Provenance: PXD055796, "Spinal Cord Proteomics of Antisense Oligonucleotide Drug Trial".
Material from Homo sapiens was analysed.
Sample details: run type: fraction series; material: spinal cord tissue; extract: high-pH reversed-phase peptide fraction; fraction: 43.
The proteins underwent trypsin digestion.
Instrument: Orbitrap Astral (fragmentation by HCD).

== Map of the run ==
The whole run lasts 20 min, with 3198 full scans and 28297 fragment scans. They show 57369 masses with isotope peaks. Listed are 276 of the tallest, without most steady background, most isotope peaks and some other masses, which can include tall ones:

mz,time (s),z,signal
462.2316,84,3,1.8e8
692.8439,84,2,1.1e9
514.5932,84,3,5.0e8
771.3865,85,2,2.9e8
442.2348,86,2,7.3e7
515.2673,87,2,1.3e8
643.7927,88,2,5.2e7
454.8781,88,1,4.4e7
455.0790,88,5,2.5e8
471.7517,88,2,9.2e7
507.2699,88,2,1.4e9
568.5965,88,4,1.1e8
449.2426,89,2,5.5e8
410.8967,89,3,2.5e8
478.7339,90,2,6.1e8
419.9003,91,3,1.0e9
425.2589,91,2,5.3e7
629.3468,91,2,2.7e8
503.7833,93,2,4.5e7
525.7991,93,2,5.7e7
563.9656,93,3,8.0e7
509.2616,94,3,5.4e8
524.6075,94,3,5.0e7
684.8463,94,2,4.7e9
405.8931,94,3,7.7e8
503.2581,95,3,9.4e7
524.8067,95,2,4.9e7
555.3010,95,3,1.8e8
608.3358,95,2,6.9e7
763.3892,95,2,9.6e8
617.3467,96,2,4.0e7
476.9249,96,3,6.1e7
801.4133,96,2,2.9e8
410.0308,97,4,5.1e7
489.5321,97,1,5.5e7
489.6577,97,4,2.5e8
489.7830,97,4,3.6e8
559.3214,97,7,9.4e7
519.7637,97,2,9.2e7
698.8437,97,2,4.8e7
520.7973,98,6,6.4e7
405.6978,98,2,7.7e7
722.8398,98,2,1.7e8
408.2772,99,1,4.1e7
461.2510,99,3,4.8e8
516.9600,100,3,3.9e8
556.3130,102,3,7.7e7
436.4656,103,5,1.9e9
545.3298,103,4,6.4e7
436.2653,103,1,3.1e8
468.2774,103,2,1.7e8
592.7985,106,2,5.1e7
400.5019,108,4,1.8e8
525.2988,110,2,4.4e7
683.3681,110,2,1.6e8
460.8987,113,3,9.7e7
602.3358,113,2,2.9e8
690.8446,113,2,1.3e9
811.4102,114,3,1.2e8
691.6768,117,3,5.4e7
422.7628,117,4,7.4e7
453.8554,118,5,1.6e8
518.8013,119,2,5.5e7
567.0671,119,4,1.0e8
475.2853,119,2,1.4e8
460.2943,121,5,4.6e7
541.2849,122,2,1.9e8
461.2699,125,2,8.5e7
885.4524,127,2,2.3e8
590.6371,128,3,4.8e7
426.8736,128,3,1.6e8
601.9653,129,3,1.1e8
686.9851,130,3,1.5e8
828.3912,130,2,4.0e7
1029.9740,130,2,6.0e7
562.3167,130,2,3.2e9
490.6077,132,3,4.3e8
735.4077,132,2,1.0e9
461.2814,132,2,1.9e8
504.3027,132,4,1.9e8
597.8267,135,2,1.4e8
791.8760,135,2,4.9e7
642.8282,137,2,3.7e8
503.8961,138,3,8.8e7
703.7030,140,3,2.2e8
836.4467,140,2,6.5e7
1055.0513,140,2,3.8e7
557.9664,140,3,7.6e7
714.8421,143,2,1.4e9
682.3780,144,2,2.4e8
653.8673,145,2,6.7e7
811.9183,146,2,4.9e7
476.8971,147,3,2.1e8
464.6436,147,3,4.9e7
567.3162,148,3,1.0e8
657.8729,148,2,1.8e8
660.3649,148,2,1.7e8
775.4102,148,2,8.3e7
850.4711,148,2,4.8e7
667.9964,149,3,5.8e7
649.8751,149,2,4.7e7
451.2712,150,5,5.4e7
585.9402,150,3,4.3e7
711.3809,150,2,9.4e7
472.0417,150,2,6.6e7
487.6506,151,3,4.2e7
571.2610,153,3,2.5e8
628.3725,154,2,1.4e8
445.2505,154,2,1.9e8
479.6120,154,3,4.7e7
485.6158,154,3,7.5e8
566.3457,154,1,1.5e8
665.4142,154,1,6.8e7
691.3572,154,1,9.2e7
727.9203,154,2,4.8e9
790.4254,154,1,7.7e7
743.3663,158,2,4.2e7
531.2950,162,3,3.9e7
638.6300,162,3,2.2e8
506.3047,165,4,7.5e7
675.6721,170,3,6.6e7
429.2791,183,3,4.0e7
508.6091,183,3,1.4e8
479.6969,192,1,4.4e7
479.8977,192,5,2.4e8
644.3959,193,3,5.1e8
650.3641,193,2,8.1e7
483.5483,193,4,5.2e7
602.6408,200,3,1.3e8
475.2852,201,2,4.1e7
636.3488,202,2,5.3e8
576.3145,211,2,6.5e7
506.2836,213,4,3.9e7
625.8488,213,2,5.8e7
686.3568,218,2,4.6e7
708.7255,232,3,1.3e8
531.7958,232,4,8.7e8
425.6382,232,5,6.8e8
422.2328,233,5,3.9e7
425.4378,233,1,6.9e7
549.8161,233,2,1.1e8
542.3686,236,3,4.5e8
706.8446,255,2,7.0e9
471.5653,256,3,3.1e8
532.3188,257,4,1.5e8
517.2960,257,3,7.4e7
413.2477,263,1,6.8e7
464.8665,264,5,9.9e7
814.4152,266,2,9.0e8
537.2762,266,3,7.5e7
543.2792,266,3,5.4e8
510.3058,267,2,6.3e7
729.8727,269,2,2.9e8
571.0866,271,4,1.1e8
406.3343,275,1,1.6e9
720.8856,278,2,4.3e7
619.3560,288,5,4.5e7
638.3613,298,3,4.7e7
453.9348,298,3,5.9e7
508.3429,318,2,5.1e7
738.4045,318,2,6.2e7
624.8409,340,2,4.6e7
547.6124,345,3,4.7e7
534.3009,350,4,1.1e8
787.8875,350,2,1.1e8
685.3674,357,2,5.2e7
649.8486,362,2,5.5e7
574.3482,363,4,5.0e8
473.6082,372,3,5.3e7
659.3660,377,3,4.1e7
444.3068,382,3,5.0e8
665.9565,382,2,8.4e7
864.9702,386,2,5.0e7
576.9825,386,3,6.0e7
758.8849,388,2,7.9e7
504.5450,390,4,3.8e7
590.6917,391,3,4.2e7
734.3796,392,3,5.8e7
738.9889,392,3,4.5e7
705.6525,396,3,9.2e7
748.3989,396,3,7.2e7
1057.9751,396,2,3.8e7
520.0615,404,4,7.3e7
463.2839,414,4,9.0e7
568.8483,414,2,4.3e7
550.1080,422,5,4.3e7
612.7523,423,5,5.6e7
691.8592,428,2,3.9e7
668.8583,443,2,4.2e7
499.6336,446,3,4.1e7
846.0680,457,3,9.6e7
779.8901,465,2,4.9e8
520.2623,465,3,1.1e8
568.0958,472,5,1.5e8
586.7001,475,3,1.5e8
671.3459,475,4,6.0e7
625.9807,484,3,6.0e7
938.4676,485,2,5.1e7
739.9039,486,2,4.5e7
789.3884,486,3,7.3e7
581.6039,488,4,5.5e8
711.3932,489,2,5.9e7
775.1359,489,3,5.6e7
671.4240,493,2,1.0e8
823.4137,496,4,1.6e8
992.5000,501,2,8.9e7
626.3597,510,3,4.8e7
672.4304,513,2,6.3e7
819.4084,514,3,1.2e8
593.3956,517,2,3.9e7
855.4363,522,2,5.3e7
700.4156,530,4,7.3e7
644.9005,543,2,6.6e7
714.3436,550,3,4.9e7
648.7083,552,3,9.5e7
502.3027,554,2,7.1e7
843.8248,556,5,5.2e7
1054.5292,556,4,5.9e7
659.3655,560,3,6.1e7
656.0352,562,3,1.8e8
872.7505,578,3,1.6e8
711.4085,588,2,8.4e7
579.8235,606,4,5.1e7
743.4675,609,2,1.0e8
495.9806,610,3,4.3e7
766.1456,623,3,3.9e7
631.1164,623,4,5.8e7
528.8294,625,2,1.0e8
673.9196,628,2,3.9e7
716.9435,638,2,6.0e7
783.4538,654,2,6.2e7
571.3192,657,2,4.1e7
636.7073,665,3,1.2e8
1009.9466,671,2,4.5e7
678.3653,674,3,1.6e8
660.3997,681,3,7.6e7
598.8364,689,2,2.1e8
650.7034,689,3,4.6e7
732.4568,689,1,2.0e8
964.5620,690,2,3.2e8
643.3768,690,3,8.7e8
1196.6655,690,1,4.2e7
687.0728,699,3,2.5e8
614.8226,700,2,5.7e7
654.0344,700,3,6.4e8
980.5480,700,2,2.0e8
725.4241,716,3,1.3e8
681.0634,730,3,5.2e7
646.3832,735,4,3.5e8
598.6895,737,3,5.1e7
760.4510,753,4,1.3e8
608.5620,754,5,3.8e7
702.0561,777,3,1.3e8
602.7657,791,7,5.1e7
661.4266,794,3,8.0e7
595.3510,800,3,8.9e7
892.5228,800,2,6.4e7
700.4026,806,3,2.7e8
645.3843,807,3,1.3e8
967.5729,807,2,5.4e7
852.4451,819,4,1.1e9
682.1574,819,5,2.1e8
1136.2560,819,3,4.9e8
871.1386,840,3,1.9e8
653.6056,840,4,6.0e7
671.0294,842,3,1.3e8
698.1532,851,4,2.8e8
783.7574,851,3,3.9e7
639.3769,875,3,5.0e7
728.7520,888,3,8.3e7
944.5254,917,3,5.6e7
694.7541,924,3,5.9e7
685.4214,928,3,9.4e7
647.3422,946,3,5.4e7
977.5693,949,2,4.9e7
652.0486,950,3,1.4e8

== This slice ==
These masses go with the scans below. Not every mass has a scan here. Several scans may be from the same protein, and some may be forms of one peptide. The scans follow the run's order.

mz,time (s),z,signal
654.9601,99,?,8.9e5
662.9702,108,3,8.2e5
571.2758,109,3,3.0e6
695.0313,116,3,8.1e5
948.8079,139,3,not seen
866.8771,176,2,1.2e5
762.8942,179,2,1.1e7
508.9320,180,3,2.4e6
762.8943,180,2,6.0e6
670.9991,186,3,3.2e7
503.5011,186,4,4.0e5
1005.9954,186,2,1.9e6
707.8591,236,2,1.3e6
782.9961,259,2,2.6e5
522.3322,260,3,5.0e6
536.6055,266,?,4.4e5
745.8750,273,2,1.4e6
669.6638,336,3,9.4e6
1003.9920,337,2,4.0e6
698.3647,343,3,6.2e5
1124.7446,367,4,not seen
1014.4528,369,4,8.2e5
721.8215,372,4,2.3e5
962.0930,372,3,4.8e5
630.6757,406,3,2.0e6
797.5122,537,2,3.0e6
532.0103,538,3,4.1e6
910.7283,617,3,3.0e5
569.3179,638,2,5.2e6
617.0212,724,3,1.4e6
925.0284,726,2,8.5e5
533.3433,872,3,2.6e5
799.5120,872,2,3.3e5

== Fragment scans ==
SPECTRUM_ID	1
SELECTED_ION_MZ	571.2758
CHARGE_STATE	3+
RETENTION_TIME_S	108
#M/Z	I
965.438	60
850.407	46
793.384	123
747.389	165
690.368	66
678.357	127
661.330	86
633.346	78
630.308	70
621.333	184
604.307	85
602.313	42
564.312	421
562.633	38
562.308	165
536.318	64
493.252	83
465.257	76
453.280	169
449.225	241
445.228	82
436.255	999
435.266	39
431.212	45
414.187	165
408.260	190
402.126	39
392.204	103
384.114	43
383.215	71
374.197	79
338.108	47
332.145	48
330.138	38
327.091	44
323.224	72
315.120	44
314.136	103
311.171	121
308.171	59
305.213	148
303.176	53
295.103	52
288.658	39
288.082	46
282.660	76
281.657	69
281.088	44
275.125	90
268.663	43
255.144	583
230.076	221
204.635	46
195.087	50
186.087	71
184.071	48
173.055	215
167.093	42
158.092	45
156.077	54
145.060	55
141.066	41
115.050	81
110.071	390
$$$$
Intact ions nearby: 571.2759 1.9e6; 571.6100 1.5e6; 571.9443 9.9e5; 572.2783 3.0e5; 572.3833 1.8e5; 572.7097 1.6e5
ID: [+304.2071]-MQGGDGDGGALGHHV
Estimated probability: 0.99
Other contenders: none close
Protein: Septin-2 (SEPTIN2, Q15019)
Peaks accounted for:
110.071 Imm-H
115.050 GG internal
145.060 GD-CO internal
158.092 QG-CO internal
167.093 GH-CO internal
173.055 GD internal
186.087 QG internal
195.087 GH internal
230.076 GGD internal
255.144 y2
275.125 HH internal
281.657 y5²⁺
288.082 DGD internal
305.213 cleaved tag
308.171 LGH internal
332.145 GHH internal
374.197 y8²⁺
392.204 y3
408.260 a1
431.212 y4-H2O
436.255 b1
445.228 LGHH internal
449.225 y4
536.318 a2
562.308 y5
564.312 b2
604.307 b3-NH3
621.333 b3
633.346 y6
661.330 b4-NH3
678.357 b4
690.368 y7
747.389 y8
793.384 b5
850.407 b6
965.438 b7

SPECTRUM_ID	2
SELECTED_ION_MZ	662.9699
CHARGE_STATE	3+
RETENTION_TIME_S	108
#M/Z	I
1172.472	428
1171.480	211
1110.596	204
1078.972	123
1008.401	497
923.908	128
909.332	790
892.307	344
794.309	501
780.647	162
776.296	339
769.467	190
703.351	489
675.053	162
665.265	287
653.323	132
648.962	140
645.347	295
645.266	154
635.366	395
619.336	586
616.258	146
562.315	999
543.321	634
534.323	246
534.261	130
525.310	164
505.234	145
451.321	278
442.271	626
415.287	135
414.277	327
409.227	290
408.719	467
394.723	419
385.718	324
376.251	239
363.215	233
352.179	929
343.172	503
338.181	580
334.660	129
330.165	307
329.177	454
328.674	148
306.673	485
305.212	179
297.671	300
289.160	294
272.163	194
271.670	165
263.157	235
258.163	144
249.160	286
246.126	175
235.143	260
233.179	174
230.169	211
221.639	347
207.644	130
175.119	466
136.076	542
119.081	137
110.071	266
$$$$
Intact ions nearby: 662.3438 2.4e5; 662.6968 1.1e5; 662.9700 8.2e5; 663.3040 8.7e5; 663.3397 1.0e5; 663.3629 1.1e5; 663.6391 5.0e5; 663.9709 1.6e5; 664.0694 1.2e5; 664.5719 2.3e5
ID: [+304.2071]-HTC[+57.0215]IYVDEC[+57.0215]SENR
Estimated probability: 0.99
Other contenders: none close
Protein: Isoform 2 of Nidogen-2 (NID2, Q14112-2)
Peaks accounted for:
110.071 Imm-H
136.076 Imm-Y
175.119 y1
221.639 b1²⁺
263.157 b2-H2O²⁺
272.163 b2²⁺
289.160 y2
305.212 cleaved tag
343.172 b3-H2O²⁺
352.179 b3²⁺
408.719 b4²⁺
414.277 a1
442.271 b1
505.234 y4
525.310 b2-H2O
543.321 b2
665.265 y5
703.351 b3
776.296 y6-H2O
794.309 y6
892.307 y7-NH3
909.332 y7
1008.401 y8

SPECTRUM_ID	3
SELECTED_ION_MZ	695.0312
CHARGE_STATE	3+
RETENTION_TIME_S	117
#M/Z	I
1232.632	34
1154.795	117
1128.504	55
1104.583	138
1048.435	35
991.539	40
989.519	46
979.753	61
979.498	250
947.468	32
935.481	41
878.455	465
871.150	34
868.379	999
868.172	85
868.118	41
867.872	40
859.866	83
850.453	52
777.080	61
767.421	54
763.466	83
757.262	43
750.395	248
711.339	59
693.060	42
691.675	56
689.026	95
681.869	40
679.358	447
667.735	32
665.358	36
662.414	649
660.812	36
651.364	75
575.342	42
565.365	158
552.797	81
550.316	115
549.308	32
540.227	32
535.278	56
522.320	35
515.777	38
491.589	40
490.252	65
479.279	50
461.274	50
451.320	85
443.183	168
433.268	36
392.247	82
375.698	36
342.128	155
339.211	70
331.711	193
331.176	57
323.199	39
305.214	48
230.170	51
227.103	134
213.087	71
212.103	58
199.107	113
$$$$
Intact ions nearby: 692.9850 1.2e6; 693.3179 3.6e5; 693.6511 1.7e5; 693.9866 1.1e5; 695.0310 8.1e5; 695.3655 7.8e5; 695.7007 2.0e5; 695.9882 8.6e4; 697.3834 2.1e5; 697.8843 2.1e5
ID: [+304.2071]-SSAEAQTPEDTPNK[+304.2071]
Estimated probability: 0.99
Other contenders: none close
Protein: Trans-Golgi network integral membrane protein 2 (TGOLN2, O43493)
Peaks accounted for:
199.107 TP internal
212.103 PN internal
227.103 PE internal
305.214 cleaved tag
323.199 y3-NH3²⁺
331.711 y3²⁺
342.128 PED internal
392.247 b1
451.320 y1
479.279 b2
522.320 a3
540.227 PEDTP internal
550.316 b3
552.797 y7²⁺
565.365 y2
651.364 a4
662.414 y3
679.358 b4
689.026 prec-H2O³⁺
750.395 b5
763.466 y4
850.453 a6
878.455 b6
979.498 b7
989.519 y6-H2O
1104.583 y7

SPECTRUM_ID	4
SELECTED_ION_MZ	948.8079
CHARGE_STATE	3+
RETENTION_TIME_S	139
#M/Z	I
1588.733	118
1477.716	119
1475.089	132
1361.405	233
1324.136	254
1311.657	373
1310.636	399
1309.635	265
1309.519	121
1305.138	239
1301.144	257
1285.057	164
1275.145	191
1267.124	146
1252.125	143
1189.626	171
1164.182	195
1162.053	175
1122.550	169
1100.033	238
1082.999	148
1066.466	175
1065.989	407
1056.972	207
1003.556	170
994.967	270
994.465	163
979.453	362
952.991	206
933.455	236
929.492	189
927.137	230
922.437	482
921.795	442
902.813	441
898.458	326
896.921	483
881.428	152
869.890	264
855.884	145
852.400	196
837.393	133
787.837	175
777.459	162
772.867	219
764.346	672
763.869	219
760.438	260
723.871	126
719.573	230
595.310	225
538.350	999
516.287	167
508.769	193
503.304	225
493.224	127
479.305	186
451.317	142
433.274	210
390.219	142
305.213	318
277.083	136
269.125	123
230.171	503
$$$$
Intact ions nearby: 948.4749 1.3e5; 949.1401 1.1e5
ID: [+304.2071]-QAQQDRDEM[+15.9949]ADEVANGNLSK[+304.2071] selected as M+1
Estimated probability: 0.40
Other contenders: none close
Protein: Myosin-14 (MYH14, Q7Z406), if the peptide is right
Peaks accounted for:
305.213 cleaved tag
433.274 b1
451.317 y1
516.287 b6²⁺
538.350 y2
760.438 b4
927.137 prec-CH4SO³⁺
1162.053 y18-NH3²⁺

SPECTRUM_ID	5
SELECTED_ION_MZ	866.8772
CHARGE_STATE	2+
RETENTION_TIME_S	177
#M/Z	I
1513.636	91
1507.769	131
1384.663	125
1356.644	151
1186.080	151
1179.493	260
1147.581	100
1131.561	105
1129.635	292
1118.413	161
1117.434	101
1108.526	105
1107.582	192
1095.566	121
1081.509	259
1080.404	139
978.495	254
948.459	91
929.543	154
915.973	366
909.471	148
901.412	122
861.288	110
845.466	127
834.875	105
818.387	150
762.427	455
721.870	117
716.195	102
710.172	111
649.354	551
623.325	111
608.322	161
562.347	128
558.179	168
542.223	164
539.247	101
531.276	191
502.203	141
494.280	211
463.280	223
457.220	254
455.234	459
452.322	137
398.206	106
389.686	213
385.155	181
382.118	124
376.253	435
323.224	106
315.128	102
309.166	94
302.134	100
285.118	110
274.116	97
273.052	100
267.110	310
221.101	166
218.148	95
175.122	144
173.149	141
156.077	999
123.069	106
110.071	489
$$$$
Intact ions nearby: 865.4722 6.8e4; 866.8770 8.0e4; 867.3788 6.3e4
ID: [+304.2071]-ASADLM[+15.9949]SYC[+57.0215]EEH
Estimated probability: 0.99
Other contenders: none close
Protein: Guanine nucleotide-binding protein G(I)/G(S)/G(O) subunit gamma-12 (GNG12, Q9UBI6)
Peaks accounted for:
110.071 Imm-H
156.077 y1
267.110 y2-H2O
285.118 y2
376.253 b1
463.280 b2
649.354 b4
762.427 b5
834.875 prec-CH4SO²⁺
845.466 b6-CH4SO
909.471 b6
978.495 b7-H2O
1095.566 b8-CH4SO

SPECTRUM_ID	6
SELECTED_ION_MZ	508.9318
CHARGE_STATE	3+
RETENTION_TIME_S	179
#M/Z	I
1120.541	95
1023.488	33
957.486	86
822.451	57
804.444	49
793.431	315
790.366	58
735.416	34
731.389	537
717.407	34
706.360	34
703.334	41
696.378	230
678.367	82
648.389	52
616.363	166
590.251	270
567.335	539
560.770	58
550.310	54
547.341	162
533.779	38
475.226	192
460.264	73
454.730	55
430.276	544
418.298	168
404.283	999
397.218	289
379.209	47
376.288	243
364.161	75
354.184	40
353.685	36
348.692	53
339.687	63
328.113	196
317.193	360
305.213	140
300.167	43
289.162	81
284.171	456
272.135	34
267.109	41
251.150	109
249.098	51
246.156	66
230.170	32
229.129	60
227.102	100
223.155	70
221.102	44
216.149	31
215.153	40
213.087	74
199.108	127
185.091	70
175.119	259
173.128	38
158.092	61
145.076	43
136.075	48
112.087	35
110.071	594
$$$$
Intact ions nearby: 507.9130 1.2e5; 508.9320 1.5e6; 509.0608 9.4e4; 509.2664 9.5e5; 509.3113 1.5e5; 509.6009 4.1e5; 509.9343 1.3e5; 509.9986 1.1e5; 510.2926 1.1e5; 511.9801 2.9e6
ID: [+304.2071]-IETSSLDGENR
Estimated probability: 0.99
Other contenders: none close
Protein: Isoform 2 of Nidogen-2 (NID2, Q14112-2) (or a close relative)
Peaks accounted for:
112.087 Imm-R-NH3
158.092 y1-NH3
175.119 y1
272.135 y2-NH3
289.162 y2
305.213 cleaved tag
418.298 b1
475.226 y4
547.341 b2
590.251 y5
648.389 b3
703.334 y6
717.407 b4-H2O
735.416 b4
790.366 y7
804.444 b5-H2O
822.451 b5
Looks chimeric with: [+304.2071]-VPDDPEHLAAR/3 at m/z 508.61, with y2 246.156, y3 317.193, y4 430.276, y5 567.335, b3 616.363, y6 696.378, b4 731.389, y7 793.431, b6 957.486, y9 1023.488, y10 1120.541

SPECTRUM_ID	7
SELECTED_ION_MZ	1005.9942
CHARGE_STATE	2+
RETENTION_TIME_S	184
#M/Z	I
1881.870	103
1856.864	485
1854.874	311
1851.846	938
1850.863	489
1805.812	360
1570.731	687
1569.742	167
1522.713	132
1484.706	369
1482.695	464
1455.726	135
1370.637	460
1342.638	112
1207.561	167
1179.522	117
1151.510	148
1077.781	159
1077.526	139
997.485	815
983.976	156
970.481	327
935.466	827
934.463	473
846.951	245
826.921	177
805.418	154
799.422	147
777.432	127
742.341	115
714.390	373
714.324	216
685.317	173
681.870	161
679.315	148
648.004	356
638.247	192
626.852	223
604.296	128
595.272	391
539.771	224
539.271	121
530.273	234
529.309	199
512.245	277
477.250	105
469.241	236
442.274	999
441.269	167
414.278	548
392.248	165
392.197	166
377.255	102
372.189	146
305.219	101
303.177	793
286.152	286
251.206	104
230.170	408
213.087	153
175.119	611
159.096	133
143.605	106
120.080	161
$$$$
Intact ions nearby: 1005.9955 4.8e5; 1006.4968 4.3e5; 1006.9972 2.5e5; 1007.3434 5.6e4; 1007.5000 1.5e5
ID: [+304.2071]-HSGQFTDEYLPEQR
Estimated probability: 0.99
Other contenders: none close
Protein: Isoform 2 of Nidogen-2 (NID2, Q14112-2) (or a close relative)
Peaks accounted for:
120.080 Imm-F
175.119 y1
286.152 y2-NH3
303.177 y2
414.278 a1
442.274 b1
512.245 y4-NH3
529.309 b2
530.273 b7-H2O²⁺
539.271 b7²⁺
595.272 b8-NH3²⁺
685.317 b9²⁺
714.390 b4
805.418 y6
934.463 y7
997.485 prec-NH3²⁺
1077.526 b7
1482.695 b10
1569.742 y13

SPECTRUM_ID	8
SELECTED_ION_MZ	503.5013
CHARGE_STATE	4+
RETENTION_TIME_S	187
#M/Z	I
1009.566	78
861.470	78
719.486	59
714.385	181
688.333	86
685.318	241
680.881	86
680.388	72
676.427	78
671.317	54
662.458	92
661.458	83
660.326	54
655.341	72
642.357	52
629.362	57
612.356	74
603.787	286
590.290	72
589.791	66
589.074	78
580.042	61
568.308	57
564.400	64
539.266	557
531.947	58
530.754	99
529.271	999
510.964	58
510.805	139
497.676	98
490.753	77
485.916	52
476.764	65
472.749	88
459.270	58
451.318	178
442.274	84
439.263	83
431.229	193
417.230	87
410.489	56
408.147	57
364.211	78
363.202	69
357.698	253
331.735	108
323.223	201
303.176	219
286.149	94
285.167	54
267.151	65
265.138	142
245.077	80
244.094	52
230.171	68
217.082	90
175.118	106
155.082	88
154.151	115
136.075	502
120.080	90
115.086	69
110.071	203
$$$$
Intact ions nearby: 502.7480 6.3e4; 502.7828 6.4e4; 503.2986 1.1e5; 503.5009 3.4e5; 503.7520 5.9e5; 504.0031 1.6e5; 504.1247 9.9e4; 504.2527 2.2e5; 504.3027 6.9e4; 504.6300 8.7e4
Same neutral mass as scan 7, at another charge and at about the same time. Recurring here: that scan's b1, b4, b7²⁺, b9²⁺, y1 and y2.
ID: [+304.2071]-HSGQFTDEYLPEQR
Estimated probability: 0.99
Other contenders: none close
Protein: Isoform 2 of Nidogen-2 (NID2, Q14112-2) (or a close relative)
Peaks accounted for:
110.071 Imm-H
120.080 Imm-F
136.075 Imm-Y
175.118 y1
217.082 TD internal
245.077 DE internal
265.138 y4²⁺
285.167 y2-H2O
286.149 y2-NH3
303.176 y2
357.698 b4²⁺
431.229 b5²⁺
442.274 b1
472.749 b6-H2O²⁺
529.271 y4
530.754 b7-NH3²⁺
539.266 b7²⁺
603.787 b8²⁺
642.357 y5
685.318 b9²⁺
714.385 b4

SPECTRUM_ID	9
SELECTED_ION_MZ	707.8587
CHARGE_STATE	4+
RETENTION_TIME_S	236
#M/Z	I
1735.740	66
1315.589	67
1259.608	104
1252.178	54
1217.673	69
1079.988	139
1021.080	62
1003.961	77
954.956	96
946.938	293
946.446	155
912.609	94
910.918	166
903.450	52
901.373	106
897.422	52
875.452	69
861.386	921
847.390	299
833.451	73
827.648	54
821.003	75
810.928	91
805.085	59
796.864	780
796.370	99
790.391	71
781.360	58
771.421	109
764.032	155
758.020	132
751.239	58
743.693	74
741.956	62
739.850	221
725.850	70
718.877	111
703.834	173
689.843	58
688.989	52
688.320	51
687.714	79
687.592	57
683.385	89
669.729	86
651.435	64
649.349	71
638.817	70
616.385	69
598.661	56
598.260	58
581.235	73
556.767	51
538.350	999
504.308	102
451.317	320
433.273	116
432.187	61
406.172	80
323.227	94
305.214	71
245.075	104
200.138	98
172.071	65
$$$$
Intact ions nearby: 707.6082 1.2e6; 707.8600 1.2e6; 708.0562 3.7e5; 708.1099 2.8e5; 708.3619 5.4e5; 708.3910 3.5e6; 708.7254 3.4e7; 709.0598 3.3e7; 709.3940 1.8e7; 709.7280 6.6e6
ID: [+304.2071]-QAQQDRDEMADEVANGNLSK[+304.2071] selected as M+1
Estimated probability: 0.98
Other contenders: none close
Protein: Myosin-14 (MYH14, Q7Z406)
Peaks accounted for:
172.071 NG internal
245.075 DE internal
305.214 cleaved tag
433.273 b1
451.317 y1
504.308 b2
538.350 y2
651.435 y3
703.834 b9²⁺
796.864 b11²⁺
861.386 b12²⁺
875.452 b5
910.918 b13²⁺
946.446 b14²⁺
1079.988 b17-H2O²⁺
1217.673 y9-H2O

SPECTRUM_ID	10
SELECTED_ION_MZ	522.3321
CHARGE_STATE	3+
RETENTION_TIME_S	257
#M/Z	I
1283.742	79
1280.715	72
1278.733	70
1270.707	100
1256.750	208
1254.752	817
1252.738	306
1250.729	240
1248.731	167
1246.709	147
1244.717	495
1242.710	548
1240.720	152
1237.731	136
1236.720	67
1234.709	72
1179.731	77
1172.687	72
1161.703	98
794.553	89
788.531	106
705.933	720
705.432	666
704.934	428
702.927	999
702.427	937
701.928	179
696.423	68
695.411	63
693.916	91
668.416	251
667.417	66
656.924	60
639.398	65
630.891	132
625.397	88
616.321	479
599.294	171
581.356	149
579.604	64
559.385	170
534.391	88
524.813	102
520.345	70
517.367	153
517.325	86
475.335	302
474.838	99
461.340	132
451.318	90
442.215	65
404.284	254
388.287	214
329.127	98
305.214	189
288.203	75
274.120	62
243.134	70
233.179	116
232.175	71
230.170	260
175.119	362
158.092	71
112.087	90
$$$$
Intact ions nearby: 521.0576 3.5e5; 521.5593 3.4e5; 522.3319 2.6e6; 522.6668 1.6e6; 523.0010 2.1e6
ID: [+304.2071]-VLK[+304.2071]PAC[+57.0215]LR
Estimated probability: 0.99
Other contenders: none close
Protein: 1-phosphatidylinositol 4,5-bisphosphate phosphodiesterase delta-3 (PLCD3, Q8N3E9)
Peaks accounted for:
112.087 Imm-R-NH3
158.092 y1-NH3
175.119 y1
288.203 y2
305.214 cleaved tag
404.284 b1
475.335 b3²⁺
517.367 b2
524.813 y6²⁺
559.385 b5²⁺
581.356 y7²⁺
599.294 y5-NH3
616.321 y5
630.891 b6-NH3²⁺
639.398 b6²⁺
1161.703 y7

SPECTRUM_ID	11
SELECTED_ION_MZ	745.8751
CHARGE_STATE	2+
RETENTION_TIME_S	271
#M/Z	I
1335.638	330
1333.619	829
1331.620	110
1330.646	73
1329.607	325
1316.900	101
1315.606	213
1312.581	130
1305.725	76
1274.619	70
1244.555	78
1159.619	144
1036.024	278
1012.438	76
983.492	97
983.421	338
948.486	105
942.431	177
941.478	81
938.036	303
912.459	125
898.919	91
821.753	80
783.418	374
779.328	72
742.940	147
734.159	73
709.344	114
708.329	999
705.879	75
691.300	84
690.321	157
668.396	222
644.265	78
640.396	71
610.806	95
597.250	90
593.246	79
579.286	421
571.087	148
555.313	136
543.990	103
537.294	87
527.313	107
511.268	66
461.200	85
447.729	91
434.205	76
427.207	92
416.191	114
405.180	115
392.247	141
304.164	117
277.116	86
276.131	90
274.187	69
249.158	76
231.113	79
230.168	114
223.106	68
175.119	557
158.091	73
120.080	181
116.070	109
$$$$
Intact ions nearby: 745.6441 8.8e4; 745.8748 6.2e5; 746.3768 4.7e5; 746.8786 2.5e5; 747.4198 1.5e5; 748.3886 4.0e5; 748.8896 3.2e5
ID: [+304.2071]-SYIDEQFER
Estimated probability: 0.99
Other contenders: none close
Protein: Septin-2 (SEPTIN2, Q15019)
Peaks accounted for:
120.080 Imm-F
158.091 y1-NH3
175.119 y1
304.164 y2
392.247 b1
434.205 y3-NH3
527.313 a2
537.294 b2-H2O
555.313 b2
579.286 y4
640.396 a3
668.396 b3
690.321 y5-H2O
691.300 y5-NH3
708.329 y5
783.418 b4
912.459 b5

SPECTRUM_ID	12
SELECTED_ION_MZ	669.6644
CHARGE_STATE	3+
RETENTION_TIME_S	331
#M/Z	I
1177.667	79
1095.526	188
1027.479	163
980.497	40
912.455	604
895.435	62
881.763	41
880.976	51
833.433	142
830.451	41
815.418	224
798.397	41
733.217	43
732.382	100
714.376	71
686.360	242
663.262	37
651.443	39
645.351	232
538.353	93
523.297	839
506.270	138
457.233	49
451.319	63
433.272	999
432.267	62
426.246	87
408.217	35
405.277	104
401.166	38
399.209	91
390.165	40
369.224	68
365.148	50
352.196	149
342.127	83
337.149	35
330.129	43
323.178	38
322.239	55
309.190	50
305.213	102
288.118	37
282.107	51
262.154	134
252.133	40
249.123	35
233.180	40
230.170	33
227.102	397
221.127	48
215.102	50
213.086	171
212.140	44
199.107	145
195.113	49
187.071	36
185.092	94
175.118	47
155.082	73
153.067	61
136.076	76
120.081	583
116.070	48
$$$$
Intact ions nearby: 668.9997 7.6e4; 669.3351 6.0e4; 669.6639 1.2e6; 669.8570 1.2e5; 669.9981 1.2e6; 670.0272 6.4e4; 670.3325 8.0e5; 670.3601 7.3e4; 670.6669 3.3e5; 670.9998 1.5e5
ID: [+304.2071]-QPDSTFDPEYPGPPR
Estimated probability: 0.99
Other contenders: none close
Protein: 1-phosphatidylinositol 4,5-bisphosphate phosphodiesterase delta-3 (PLCD3, Q8N3E9)
Peaks accounted for:
120.081 Imm-F
136.076 Imm-Y
155.082 PG internal
175.118 y1
185.092 PD-CO internal
195.113 PP internal
199.107 PE-CO internal
213.086 PD internal
221.127 TF-CO internal
227.102 PE internal
249.123 TF internal
252.133 PGP internal
262.154 y5²⁺
305.213 cleaved tag
342.127 DPE internal
352.196 y3-NH3
369.224 y3
390.165 PEY internal
401.166 PDST internal
405.277 a1
426.246 y4
433.272 b1
506.270 y5-NH3
523.297 y5
645.351 b3
663.262 PDSTFD internal
686.360 y6
714.376 b4-H2O
732.382 b4
833.433 b5
895.435 y8-NH3
912.455 y8
980.497 b6
1027.479 y9
1095.526 b7

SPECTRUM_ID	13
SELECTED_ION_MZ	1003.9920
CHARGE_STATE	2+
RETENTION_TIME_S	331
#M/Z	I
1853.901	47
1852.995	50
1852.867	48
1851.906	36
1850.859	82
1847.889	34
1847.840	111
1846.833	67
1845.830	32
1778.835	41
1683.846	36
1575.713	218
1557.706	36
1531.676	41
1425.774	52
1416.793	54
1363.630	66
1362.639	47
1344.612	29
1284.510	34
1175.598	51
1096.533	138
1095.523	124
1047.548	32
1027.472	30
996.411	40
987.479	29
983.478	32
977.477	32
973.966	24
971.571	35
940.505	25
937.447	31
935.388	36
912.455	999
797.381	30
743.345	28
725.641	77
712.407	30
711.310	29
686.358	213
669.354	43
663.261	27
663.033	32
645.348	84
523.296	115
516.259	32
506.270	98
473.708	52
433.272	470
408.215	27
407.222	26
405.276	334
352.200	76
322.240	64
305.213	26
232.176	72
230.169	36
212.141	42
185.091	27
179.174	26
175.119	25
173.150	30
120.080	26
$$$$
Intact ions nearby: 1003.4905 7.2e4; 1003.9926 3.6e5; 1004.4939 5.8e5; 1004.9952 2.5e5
The same neutral mass as scan 12, in a different charge state and at about the same time. Shared peaks include that scan's b1, b3, b7, y1, y5, y6, y8 and y9.
ID: [+304.2071]-QPDSTFDPEYPGPPR
Estimated probability: 0.99
Other contenders: none close
Protein: 1-phosphatidylinositol 4,5-bisphosphate phosphodiesterase delta-3 (PLCD3, Q8N3E9)
Peaks accounted for:
120.080 Imm-F
175.119 y1
305.213 cleaved tag
352.200 y3-NH3
405.276 a1
433.272 b1
506.270 y5-NH3
523.296 y5
645.348 b3
663.261 PDSTFD internal
686.358 y6
797.381 y7-H2O
912.455 y8
1027.472 y9
1095.523 b7
1096.533 b7 isotope
1344.612 y12-H2O
1362.639 y12

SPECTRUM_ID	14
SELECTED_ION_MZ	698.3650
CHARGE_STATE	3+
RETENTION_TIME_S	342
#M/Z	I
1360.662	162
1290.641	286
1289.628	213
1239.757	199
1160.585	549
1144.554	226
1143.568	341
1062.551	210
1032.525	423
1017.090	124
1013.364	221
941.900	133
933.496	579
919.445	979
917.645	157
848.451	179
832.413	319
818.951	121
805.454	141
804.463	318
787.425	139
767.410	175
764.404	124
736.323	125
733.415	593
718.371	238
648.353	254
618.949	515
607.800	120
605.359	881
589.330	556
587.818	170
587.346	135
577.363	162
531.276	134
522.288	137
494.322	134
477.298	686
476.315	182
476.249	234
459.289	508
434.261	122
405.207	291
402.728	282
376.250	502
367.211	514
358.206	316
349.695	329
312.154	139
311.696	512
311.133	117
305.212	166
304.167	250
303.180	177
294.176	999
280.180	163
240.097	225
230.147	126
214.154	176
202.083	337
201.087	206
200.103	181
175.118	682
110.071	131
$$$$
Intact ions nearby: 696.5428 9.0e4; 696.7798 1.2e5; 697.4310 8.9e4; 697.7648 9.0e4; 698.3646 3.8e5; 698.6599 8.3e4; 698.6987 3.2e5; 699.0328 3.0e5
ID: [+304.2071]-ATQQAEQLSNELATER
Estimated probability: 0.99
Other contenders: none close
Protein: Myosin-11 (MYH11, P35749)
Peaks accounted for:
175.118 y1
200.103 QA internal
201.087 AE internal
202.083 SN internal
305.212 cleaved tag
376.250 b1
405.207 y3
459.289 b2-H2O
476.249 y4
477.298 b2
577.363 a3
587.346 b3-H2O
589.330 y5
605.359 b3
718.371 y6
733.415 b4
787.425 b5-NH3
832.413 y7
919.445 y8
933.496 b6
1032.525 y9
1143.568 y10-NH3
1160.585 y10
1289.628 y11
1290.641 y11 isotope
1360.662 y12

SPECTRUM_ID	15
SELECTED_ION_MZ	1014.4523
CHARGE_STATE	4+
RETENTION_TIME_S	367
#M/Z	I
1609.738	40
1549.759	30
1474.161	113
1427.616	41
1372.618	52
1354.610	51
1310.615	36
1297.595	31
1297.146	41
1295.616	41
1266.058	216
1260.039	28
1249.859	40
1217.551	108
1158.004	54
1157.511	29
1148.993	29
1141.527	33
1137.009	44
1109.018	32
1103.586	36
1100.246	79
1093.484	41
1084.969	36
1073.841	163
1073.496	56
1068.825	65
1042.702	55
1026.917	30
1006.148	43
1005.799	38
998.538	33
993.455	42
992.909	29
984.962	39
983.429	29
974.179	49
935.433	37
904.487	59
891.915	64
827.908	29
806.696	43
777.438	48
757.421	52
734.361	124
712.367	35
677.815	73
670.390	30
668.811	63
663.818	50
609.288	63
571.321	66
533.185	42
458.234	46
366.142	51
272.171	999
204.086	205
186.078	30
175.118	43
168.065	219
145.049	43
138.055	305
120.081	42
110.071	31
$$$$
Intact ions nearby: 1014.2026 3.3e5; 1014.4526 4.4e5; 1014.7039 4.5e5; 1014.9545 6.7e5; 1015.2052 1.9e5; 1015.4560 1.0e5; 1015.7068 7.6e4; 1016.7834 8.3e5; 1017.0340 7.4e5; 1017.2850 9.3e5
ID: [+304.2071]-HNNDTQHIWESDSNEFSVIADPR, glycosylated (about 1038 Da of glycan, composition uncertain), taking the precursor as the M+1 isotope peak
Estimated probability: 0.90
Other contenders: none close
Protein: Endoplasmin (HSP90B1, P14625)
Peaks accounted for:
110.071 Imm-H
120.081 Imm-F
138.055 oxonium HexNAc fragment
168.065 oxonium HexNAc-2H2O
175.118 y1
186.078 oxonium HexNAc-H2O
204.086 oxonium HexNAc
272.171 y2
366.142 oxonium HexHexNAc
458.234 y4
571.321 y5
609.288 y11-NH3²⁺
670.390 y6
757.421 y7
904.487 y8
983.429 b14-NH3²⁺
1005.799 Y0³⁺
1073.496 Y1³⁺
1372.618 b21²⁺
1609.738 Y1²⁺

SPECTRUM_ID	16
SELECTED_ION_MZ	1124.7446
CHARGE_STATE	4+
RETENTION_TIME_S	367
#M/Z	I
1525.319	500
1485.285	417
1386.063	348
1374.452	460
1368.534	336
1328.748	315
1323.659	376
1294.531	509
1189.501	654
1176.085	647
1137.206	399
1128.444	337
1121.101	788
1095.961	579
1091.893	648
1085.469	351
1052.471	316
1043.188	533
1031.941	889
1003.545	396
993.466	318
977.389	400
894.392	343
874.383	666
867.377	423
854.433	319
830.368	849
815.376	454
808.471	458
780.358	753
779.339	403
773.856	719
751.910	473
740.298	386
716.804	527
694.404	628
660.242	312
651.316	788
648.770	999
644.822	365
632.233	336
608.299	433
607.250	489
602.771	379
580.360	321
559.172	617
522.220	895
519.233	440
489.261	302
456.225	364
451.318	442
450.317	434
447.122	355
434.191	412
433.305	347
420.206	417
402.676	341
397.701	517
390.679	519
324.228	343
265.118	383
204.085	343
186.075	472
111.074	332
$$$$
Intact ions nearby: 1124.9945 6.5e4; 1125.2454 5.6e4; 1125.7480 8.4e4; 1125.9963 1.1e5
ID: [+304.2071]-DC[+57.0215]AESC[+57.0215]TPSYTLQGQVSSGTSSTQC[+57.0215]C[+57.0215]QEDLC[+57.0215]NEK[+304.2071]
Estimated probability: 0.90
Other contenders: none close
Protein: Lymphocyte antigen 6D (LY6D, Q14210)
Peaks accounted for:
451.318 y1
580.360 y2
651.316 b3
694.404 y3
780.358 b4
830.368 y10²⁺
854.433 y4
867.377 b5
894.392 y11²⁺
1031.941 y14²⁺
1128.444 b7
1189.501 y18-NH3²⁺
1294.531 b9-H2O

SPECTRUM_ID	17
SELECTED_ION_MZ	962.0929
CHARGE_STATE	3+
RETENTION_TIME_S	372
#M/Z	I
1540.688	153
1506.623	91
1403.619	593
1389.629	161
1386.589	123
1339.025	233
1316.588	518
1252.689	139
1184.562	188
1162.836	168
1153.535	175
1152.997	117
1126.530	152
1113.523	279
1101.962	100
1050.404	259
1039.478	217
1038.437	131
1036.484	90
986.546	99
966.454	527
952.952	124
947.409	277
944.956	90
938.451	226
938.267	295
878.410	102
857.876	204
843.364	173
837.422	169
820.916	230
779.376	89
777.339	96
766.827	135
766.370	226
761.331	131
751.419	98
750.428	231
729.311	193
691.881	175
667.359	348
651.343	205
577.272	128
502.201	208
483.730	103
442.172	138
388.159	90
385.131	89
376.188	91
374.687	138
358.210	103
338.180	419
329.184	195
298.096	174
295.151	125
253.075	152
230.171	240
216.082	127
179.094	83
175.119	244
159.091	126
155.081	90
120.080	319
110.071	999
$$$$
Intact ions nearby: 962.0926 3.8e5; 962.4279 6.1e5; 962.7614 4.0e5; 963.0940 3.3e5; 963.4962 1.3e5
ID: [+304.2071]-AC[+57.0215]TEAEFAC[+57.0215]HSYNEC[+57.0215]VALEYR
Estimated probability: 0.99
Other contenders: none close
Protein: Basement membrane-specific heparan sulfate proteoglycan core protein (HSPG2, P98160)
Peaks accounted for:
110.071 Imm-H
120.080 Imm-F
175.119 y1
298.096 C[+57.0215]H internal
338.180 y2
385.131 C[+57.0215]HS internal
577.272 y9²⁺
651.343 y5
750.428 y6
766.370 b4
837.422 b5
966.454 b6
1039.478 y8
1113.523 b7
1152.997 b17²⁺
1153.535 y9
1184.562 b8
1316.588 y10
1386.589 y11-NH3
1403.619 y11
1540.688 y12

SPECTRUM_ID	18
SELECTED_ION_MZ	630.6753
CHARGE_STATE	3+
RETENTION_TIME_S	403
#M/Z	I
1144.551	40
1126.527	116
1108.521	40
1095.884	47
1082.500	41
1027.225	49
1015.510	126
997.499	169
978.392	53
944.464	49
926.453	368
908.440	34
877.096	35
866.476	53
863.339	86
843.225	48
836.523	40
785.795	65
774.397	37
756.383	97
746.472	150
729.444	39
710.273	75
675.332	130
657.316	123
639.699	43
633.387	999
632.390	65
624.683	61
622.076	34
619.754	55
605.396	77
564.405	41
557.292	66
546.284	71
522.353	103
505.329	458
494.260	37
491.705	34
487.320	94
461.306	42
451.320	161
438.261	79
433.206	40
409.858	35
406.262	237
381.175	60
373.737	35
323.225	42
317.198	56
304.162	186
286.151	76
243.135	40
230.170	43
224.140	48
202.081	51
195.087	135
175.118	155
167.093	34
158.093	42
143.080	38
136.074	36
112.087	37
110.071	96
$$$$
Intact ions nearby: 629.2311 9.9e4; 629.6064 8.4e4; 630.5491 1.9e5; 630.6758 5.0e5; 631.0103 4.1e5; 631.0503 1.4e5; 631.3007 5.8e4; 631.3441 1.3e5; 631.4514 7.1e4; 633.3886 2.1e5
ID: [+304.2071]-TVQIEAST[-18.0106]VEIEER
Estimated probability: 0.45
Other contenders: [+304.2071]-TVQIEAS[-18.0106]TVEIEER - 0.40
The site of the modification is ambiguous.
Protein: Septin-2 (SEPTIN2, Q15019)
Peaks accounted for (top candidate):
112.087 Imm-R-NH3
158.093 y1-NH3
175.118 y1
243.135 IE internal
286.151 y2-H2O
304.162 y2
406.262 b1
433.206 y3
487.320 b2-H2O
505.329 b2
546.284 y4
605.396 a3
633.387 b3
657.316 y5-H2O
675.332 y5
729.444 b4-NH3
746.472 b4
756.383 y6-H2O
774.397 y6
926.453 y8-H2O
944.464 y8
997.499 y9-H2O
1015.510 y9
1126.527 y10-H2O
1144.551 y10

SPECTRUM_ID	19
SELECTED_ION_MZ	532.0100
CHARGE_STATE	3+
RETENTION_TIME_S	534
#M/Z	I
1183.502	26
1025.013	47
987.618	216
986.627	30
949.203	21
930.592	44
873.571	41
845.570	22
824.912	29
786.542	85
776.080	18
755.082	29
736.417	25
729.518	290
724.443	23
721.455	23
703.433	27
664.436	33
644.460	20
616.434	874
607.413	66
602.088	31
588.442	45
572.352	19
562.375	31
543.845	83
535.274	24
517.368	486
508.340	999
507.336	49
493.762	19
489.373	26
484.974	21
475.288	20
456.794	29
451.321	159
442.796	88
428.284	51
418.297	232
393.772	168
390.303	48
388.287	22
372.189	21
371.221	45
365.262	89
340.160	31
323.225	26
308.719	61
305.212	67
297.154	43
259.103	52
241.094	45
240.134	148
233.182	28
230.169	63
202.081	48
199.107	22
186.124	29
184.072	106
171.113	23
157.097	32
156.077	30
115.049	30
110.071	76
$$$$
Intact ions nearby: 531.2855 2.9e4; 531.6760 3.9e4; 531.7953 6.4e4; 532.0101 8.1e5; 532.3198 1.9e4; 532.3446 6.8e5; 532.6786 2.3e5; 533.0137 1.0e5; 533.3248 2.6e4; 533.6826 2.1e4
ID: [+304.2071]-LVVLGSGGVGK[+304.2071]
Estimated probability: 0.99
Other contenders: none close
Protein: Ras-related protein Rap-1A (RAP1A, P62834) (or a close relative)
Peaks accounted for:
115.049 GG internal
157.097 GV internal
171.113 LG internal
184.072 GSG-H2O internal
202.081 GSG internal
259.103 GSGG internal
305.212 cleaved tag
390.303 a1
418.297 b1
451.321 y1
489.373 a2
508.340 y2
517.368 b2
588.442 a3
607.413 y3
616.434 b3
664.436 y4
721.455 y5
729.518 b4
786.542 b5
873.571 b6
930.592 b7
987.618 b8

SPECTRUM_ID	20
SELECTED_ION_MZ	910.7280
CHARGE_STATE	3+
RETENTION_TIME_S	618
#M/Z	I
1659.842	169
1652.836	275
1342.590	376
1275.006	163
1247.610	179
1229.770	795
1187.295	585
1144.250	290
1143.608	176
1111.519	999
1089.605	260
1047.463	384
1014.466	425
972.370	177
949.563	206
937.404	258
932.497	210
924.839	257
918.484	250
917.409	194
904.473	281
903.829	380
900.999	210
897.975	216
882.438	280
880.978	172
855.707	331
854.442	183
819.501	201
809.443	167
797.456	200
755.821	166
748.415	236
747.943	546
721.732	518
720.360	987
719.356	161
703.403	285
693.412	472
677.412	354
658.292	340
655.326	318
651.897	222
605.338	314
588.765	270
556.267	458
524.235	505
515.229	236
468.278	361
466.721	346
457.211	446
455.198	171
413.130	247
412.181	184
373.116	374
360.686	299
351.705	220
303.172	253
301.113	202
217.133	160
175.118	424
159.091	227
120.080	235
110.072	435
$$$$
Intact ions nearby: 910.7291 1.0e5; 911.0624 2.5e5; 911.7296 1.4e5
ID: [+304.2071]-YHDPDDEPDC[+57.0215]APPFDFAFDR
Estimated probability: 0.99
Other contenders: none close
Protein: Mitogen-activated protein kinase 7 (MAPK7, Q13164)
Peaks accounted for:
110.072 Imm-H
120.080 Imm-F
175.118 y1
303.172 b2²⁺
360.686 b3²⁺
373.116 PDC[+57.0215] internal
457.211 PPFD internal
466.721 b5²⁺
468.278 b1
515.229 b6-H2O²⁺
524.235 b6²⁺
556.267 y9²⁺
588.765 b7²⁺
605.338 b2
655.326 y5
720.360 b3
917.409 y7
1014.466 y8
1047.463 b6
1111.519 y9
1342.590 y11

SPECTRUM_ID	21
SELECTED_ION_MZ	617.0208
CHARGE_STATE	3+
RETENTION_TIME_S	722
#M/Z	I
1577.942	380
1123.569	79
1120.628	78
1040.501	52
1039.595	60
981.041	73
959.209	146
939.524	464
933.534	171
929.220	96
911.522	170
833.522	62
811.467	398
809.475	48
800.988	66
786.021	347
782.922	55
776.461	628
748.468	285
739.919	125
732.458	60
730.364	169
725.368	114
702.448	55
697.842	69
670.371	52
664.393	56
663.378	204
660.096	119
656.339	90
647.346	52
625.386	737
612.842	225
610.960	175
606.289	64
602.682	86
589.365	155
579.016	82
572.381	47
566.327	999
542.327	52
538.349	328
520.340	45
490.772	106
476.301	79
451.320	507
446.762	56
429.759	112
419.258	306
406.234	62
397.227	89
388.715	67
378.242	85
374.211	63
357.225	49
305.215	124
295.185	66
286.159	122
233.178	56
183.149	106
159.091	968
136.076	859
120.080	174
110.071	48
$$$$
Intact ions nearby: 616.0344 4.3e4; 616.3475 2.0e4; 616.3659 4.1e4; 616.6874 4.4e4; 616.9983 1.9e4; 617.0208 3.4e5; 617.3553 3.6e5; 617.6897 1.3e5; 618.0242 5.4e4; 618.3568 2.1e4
ID: [+304.2071]-NFPIYVWSSK[+304.2071]
Estimated probability: 0.99
Other contenders: none close
Protein: Endoplasmin (HSP90B1, P14625)
Peaks accounted for:
120.080 Imm-F
136.076 Imm-Y
159.091 Imm-W
305.215 cleaved tag
397.227 y4-H2O²⁺
406.234 y4²⁺
419.258 b1
446.762 y5-H2O²⁺
451.320 y1
520.340 y2-H2O
538.349 y2
566.327 b2
625.386 y3
663.378 b3
748.468 a4
776.461 b4
811.467 y4
939.524 b5

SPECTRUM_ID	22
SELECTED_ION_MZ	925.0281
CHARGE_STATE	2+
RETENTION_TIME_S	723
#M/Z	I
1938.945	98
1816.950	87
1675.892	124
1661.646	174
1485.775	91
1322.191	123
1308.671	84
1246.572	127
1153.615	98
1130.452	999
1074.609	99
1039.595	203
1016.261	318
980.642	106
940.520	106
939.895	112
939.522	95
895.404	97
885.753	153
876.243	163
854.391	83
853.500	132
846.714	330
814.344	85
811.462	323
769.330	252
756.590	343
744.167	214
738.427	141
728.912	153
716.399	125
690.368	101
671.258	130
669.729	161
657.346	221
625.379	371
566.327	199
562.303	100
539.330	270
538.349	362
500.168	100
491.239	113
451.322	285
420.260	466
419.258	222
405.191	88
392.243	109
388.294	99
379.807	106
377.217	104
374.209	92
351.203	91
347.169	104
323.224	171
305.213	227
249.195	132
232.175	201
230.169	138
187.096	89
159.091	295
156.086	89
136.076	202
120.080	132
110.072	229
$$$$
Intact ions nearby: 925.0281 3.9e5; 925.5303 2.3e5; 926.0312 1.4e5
The same neutral mass as scan 21, at another charge and at about the same time. The peaks in common include that scan's b1, b2, b5, y1, y2, y3 and y4.
ID: [+304.2071]-NFPIYVWSSK[+304.2071]
Estimated probability: 0.99
Other contenders: none close
Protein: Endoplasmin (HSP90B1, P14625)
Peaks accounted for:
120.080 Imm-F
136.076 Imm-Y
159.091 Imm-W
305.213 cleaved tag
374.209 PIY internal
419.258 b1
451.322 y1
538.349 y2
562.303 IYVW internal
566.327 b2
625.379 y3
811.462 y4
939.522 b5
940.520 b5 isotope

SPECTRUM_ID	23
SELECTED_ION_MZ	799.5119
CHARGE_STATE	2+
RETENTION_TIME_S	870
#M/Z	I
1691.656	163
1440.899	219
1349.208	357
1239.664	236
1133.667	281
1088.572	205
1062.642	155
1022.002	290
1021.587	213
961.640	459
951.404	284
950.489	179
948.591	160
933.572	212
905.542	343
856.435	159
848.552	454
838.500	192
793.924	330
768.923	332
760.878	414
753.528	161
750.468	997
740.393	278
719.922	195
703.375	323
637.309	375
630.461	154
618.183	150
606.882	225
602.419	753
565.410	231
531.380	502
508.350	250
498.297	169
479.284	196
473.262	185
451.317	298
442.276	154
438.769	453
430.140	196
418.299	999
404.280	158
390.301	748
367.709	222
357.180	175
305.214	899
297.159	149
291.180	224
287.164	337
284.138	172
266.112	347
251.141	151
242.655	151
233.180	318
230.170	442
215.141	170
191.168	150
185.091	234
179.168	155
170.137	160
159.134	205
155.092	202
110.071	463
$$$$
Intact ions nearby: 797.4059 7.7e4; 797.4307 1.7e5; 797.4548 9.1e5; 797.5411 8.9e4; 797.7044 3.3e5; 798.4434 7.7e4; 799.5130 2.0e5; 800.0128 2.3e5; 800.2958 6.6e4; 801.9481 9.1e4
ID: [+304.2071]-IIAFVLEGK[+304.2071]
Estimated probability: 0.99
Other contenders: none close
Protein: Trans-Golgi network integral membrane protein 2 (TGOLN2, O43493)
Peaks accounted for:
305.214 cleaved tag
390.301 a1
418.299 b1
451.317 y1
508.350 y2
531.380 b2
602.419 b3
750.468 y4
848.552 b5
961.640 b6

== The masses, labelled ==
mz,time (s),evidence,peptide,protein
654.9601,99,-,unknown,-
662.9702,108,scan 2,[+304.2071]-HTC[+57.0215]IYVDEC[+57.0215]SENR,NID2
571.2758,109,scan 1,[+304.2071]-MQGGDGDGGALGHHV,SEPTIN2
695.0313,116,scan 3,[+304.2071]-SSAEAQTPEDTPNK[+304.2071],TGOLN2
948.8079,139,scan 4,[+304.2071]-QAQQDRDEM[+15.9949]ADEVANGNLSK[+304.2071] selected as M+1 (only a guess),"MYH14, if the peptide is right"
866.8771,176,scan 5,[+304.2071]-ASADLM[+15.9949]SYC[+57.0215]EEH,GNG12
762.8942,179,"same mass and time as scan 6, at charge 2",[+304.2071]-IETSSLDGENR,NID2 (or a close relative)
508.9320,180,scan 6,[+304.2071]-IETSSLDGENR,NID2 (or a close relative)
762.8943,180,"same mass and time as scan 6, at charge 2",[+304.2071]-IETSSLDGENR,NID2 (or a close relative)
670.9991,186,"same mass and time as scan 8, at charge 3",[+304.2071]-HSGQFTDEYLPEQR,NID2 (or a close relative)
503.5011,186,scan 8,[+304.2071]-HSGQFTDEYLPEQR,NID2 (or a close relative)
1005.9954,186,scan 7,[+304.2071]-HSGQFTDEYLPEQR,NID2 (or a close relative)
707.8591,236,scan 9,[+304.2071]-QAQQDRDEMADEVANGNLSK[+304.2071] selected as M+1,MYH14
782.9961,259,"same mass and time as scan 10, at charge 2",[+304.2071]-VLK[+304.2071]PAC[+57.0215]LR,PLCD3
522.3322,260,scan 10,[+304.2071]-VLK[+304.2071]PAC[+57.0215]LR,PLCD3
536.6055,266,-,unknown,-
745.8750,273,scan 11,[+304.2071]-SYIDEQFER,SEPTIN2
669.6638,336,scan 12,[+304.2071]-QPDSTFDPEYPGPPR,PLCD3
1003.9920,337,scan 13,[+304.2071]-QPDSTFDPEYPGPPR,PLCD3
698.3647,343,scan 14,[+304.2071]-ATQQAEQLSNELATER,MYH11
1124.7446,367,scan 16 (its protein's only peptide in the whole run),[+304.2071]-DC[+57.0215]AESC[+57.0215]TPSYTLQGQVSSGTSSTQC[+57.0215]C[+57.0215]QEDLC[+57.0215]NEK[+304.2071],LY6D (rests on one peptide)
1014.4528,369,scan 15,"[+304.2071]-HNNDTQHIWESDSNEFSVIADPR with an N-glycan of about 1038 Da, composition not settled, taking the precursor as the M+1 isotope peak",HSP90B1
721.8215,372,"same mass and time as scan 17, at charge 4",[+304.2071]-AC[+57.0215]TEAEFAC[+57.0215]HSYNEC[+57.0215]VALEYR,HSPG2
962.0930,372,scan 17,[+304.2071]-AC[+57.0215]TEAEFAC[+57.0215]HSYNEC[+57.0215]VALEYR,HSPG2
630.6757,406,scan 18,[+304.2071]-TVQIEAST[-18.0106]VEIEER (site uncertain),SEPTIN2
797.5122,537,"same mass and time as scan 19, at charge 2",[+304.2071]-LVVLGSGGVGK[+304.2071],RAP1A (or a close relative)
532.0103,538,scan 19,[+304.2071]-LVVLGSGGVGK[+304.2071],RAP1A (or a close relative)
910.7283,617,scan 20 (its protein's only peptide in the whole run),[+304.2071]-YHDPDDEPDC[+57.0215]APPFDFAFDR,MAPK7 (rests on one peptide)
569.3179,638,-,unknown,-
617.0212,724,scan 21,[+304.2071]-NFPIYVWSSK[+304.2071],HSP90B1
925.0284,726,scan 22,[+304.2071]-NFPIYVWSSK[+304.2071],HSP90B1
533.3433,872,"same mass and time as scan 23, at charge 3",[+304.2071]-IIAFVLEGK[+304.2071],TGOLN2
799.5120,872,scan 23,[+304.2071]-IIAFVLEGK[+304.2071],TGOLN2

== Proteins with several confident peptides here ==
- Scans 1, 11 and 18: 3 peptides of Septin-2 (SEPTIN2, Q15019). These scans cover residues 78-91, 120-128 and 347-361 of its 361 residues.
- Scans 2, 6, 7 and 8: 3 peptides of Isoform 2 of Nidogen-2 (NID2, Q14112-2). These scans cover residues 787-799, 1154-1164 and 1243-1256 of its 1274 residues. 2 of the peptides could also come from a close relative.
- Scans 3 and 23: 2 peptides of Trans-Golgi network integral membrane protein 2 (TGOLN2, O43493). These scans cover residues 70-83 and 409-417 of its 437 residues.
- Scans 10, 12 and 13: 2 peptides of 1-phosphatidylinositol 4,5-bisphosphate phosphodiesterase delta-3 (PLCD3, Q8N3E9). These scans cover residues 637-659 of its 789 residues.
- Scans 15, 21 and 22: 2 peptides of Endoplasmin (HSP90B1, P14625). These scans cover residues 215-237 and 276-285 of its 803 residues.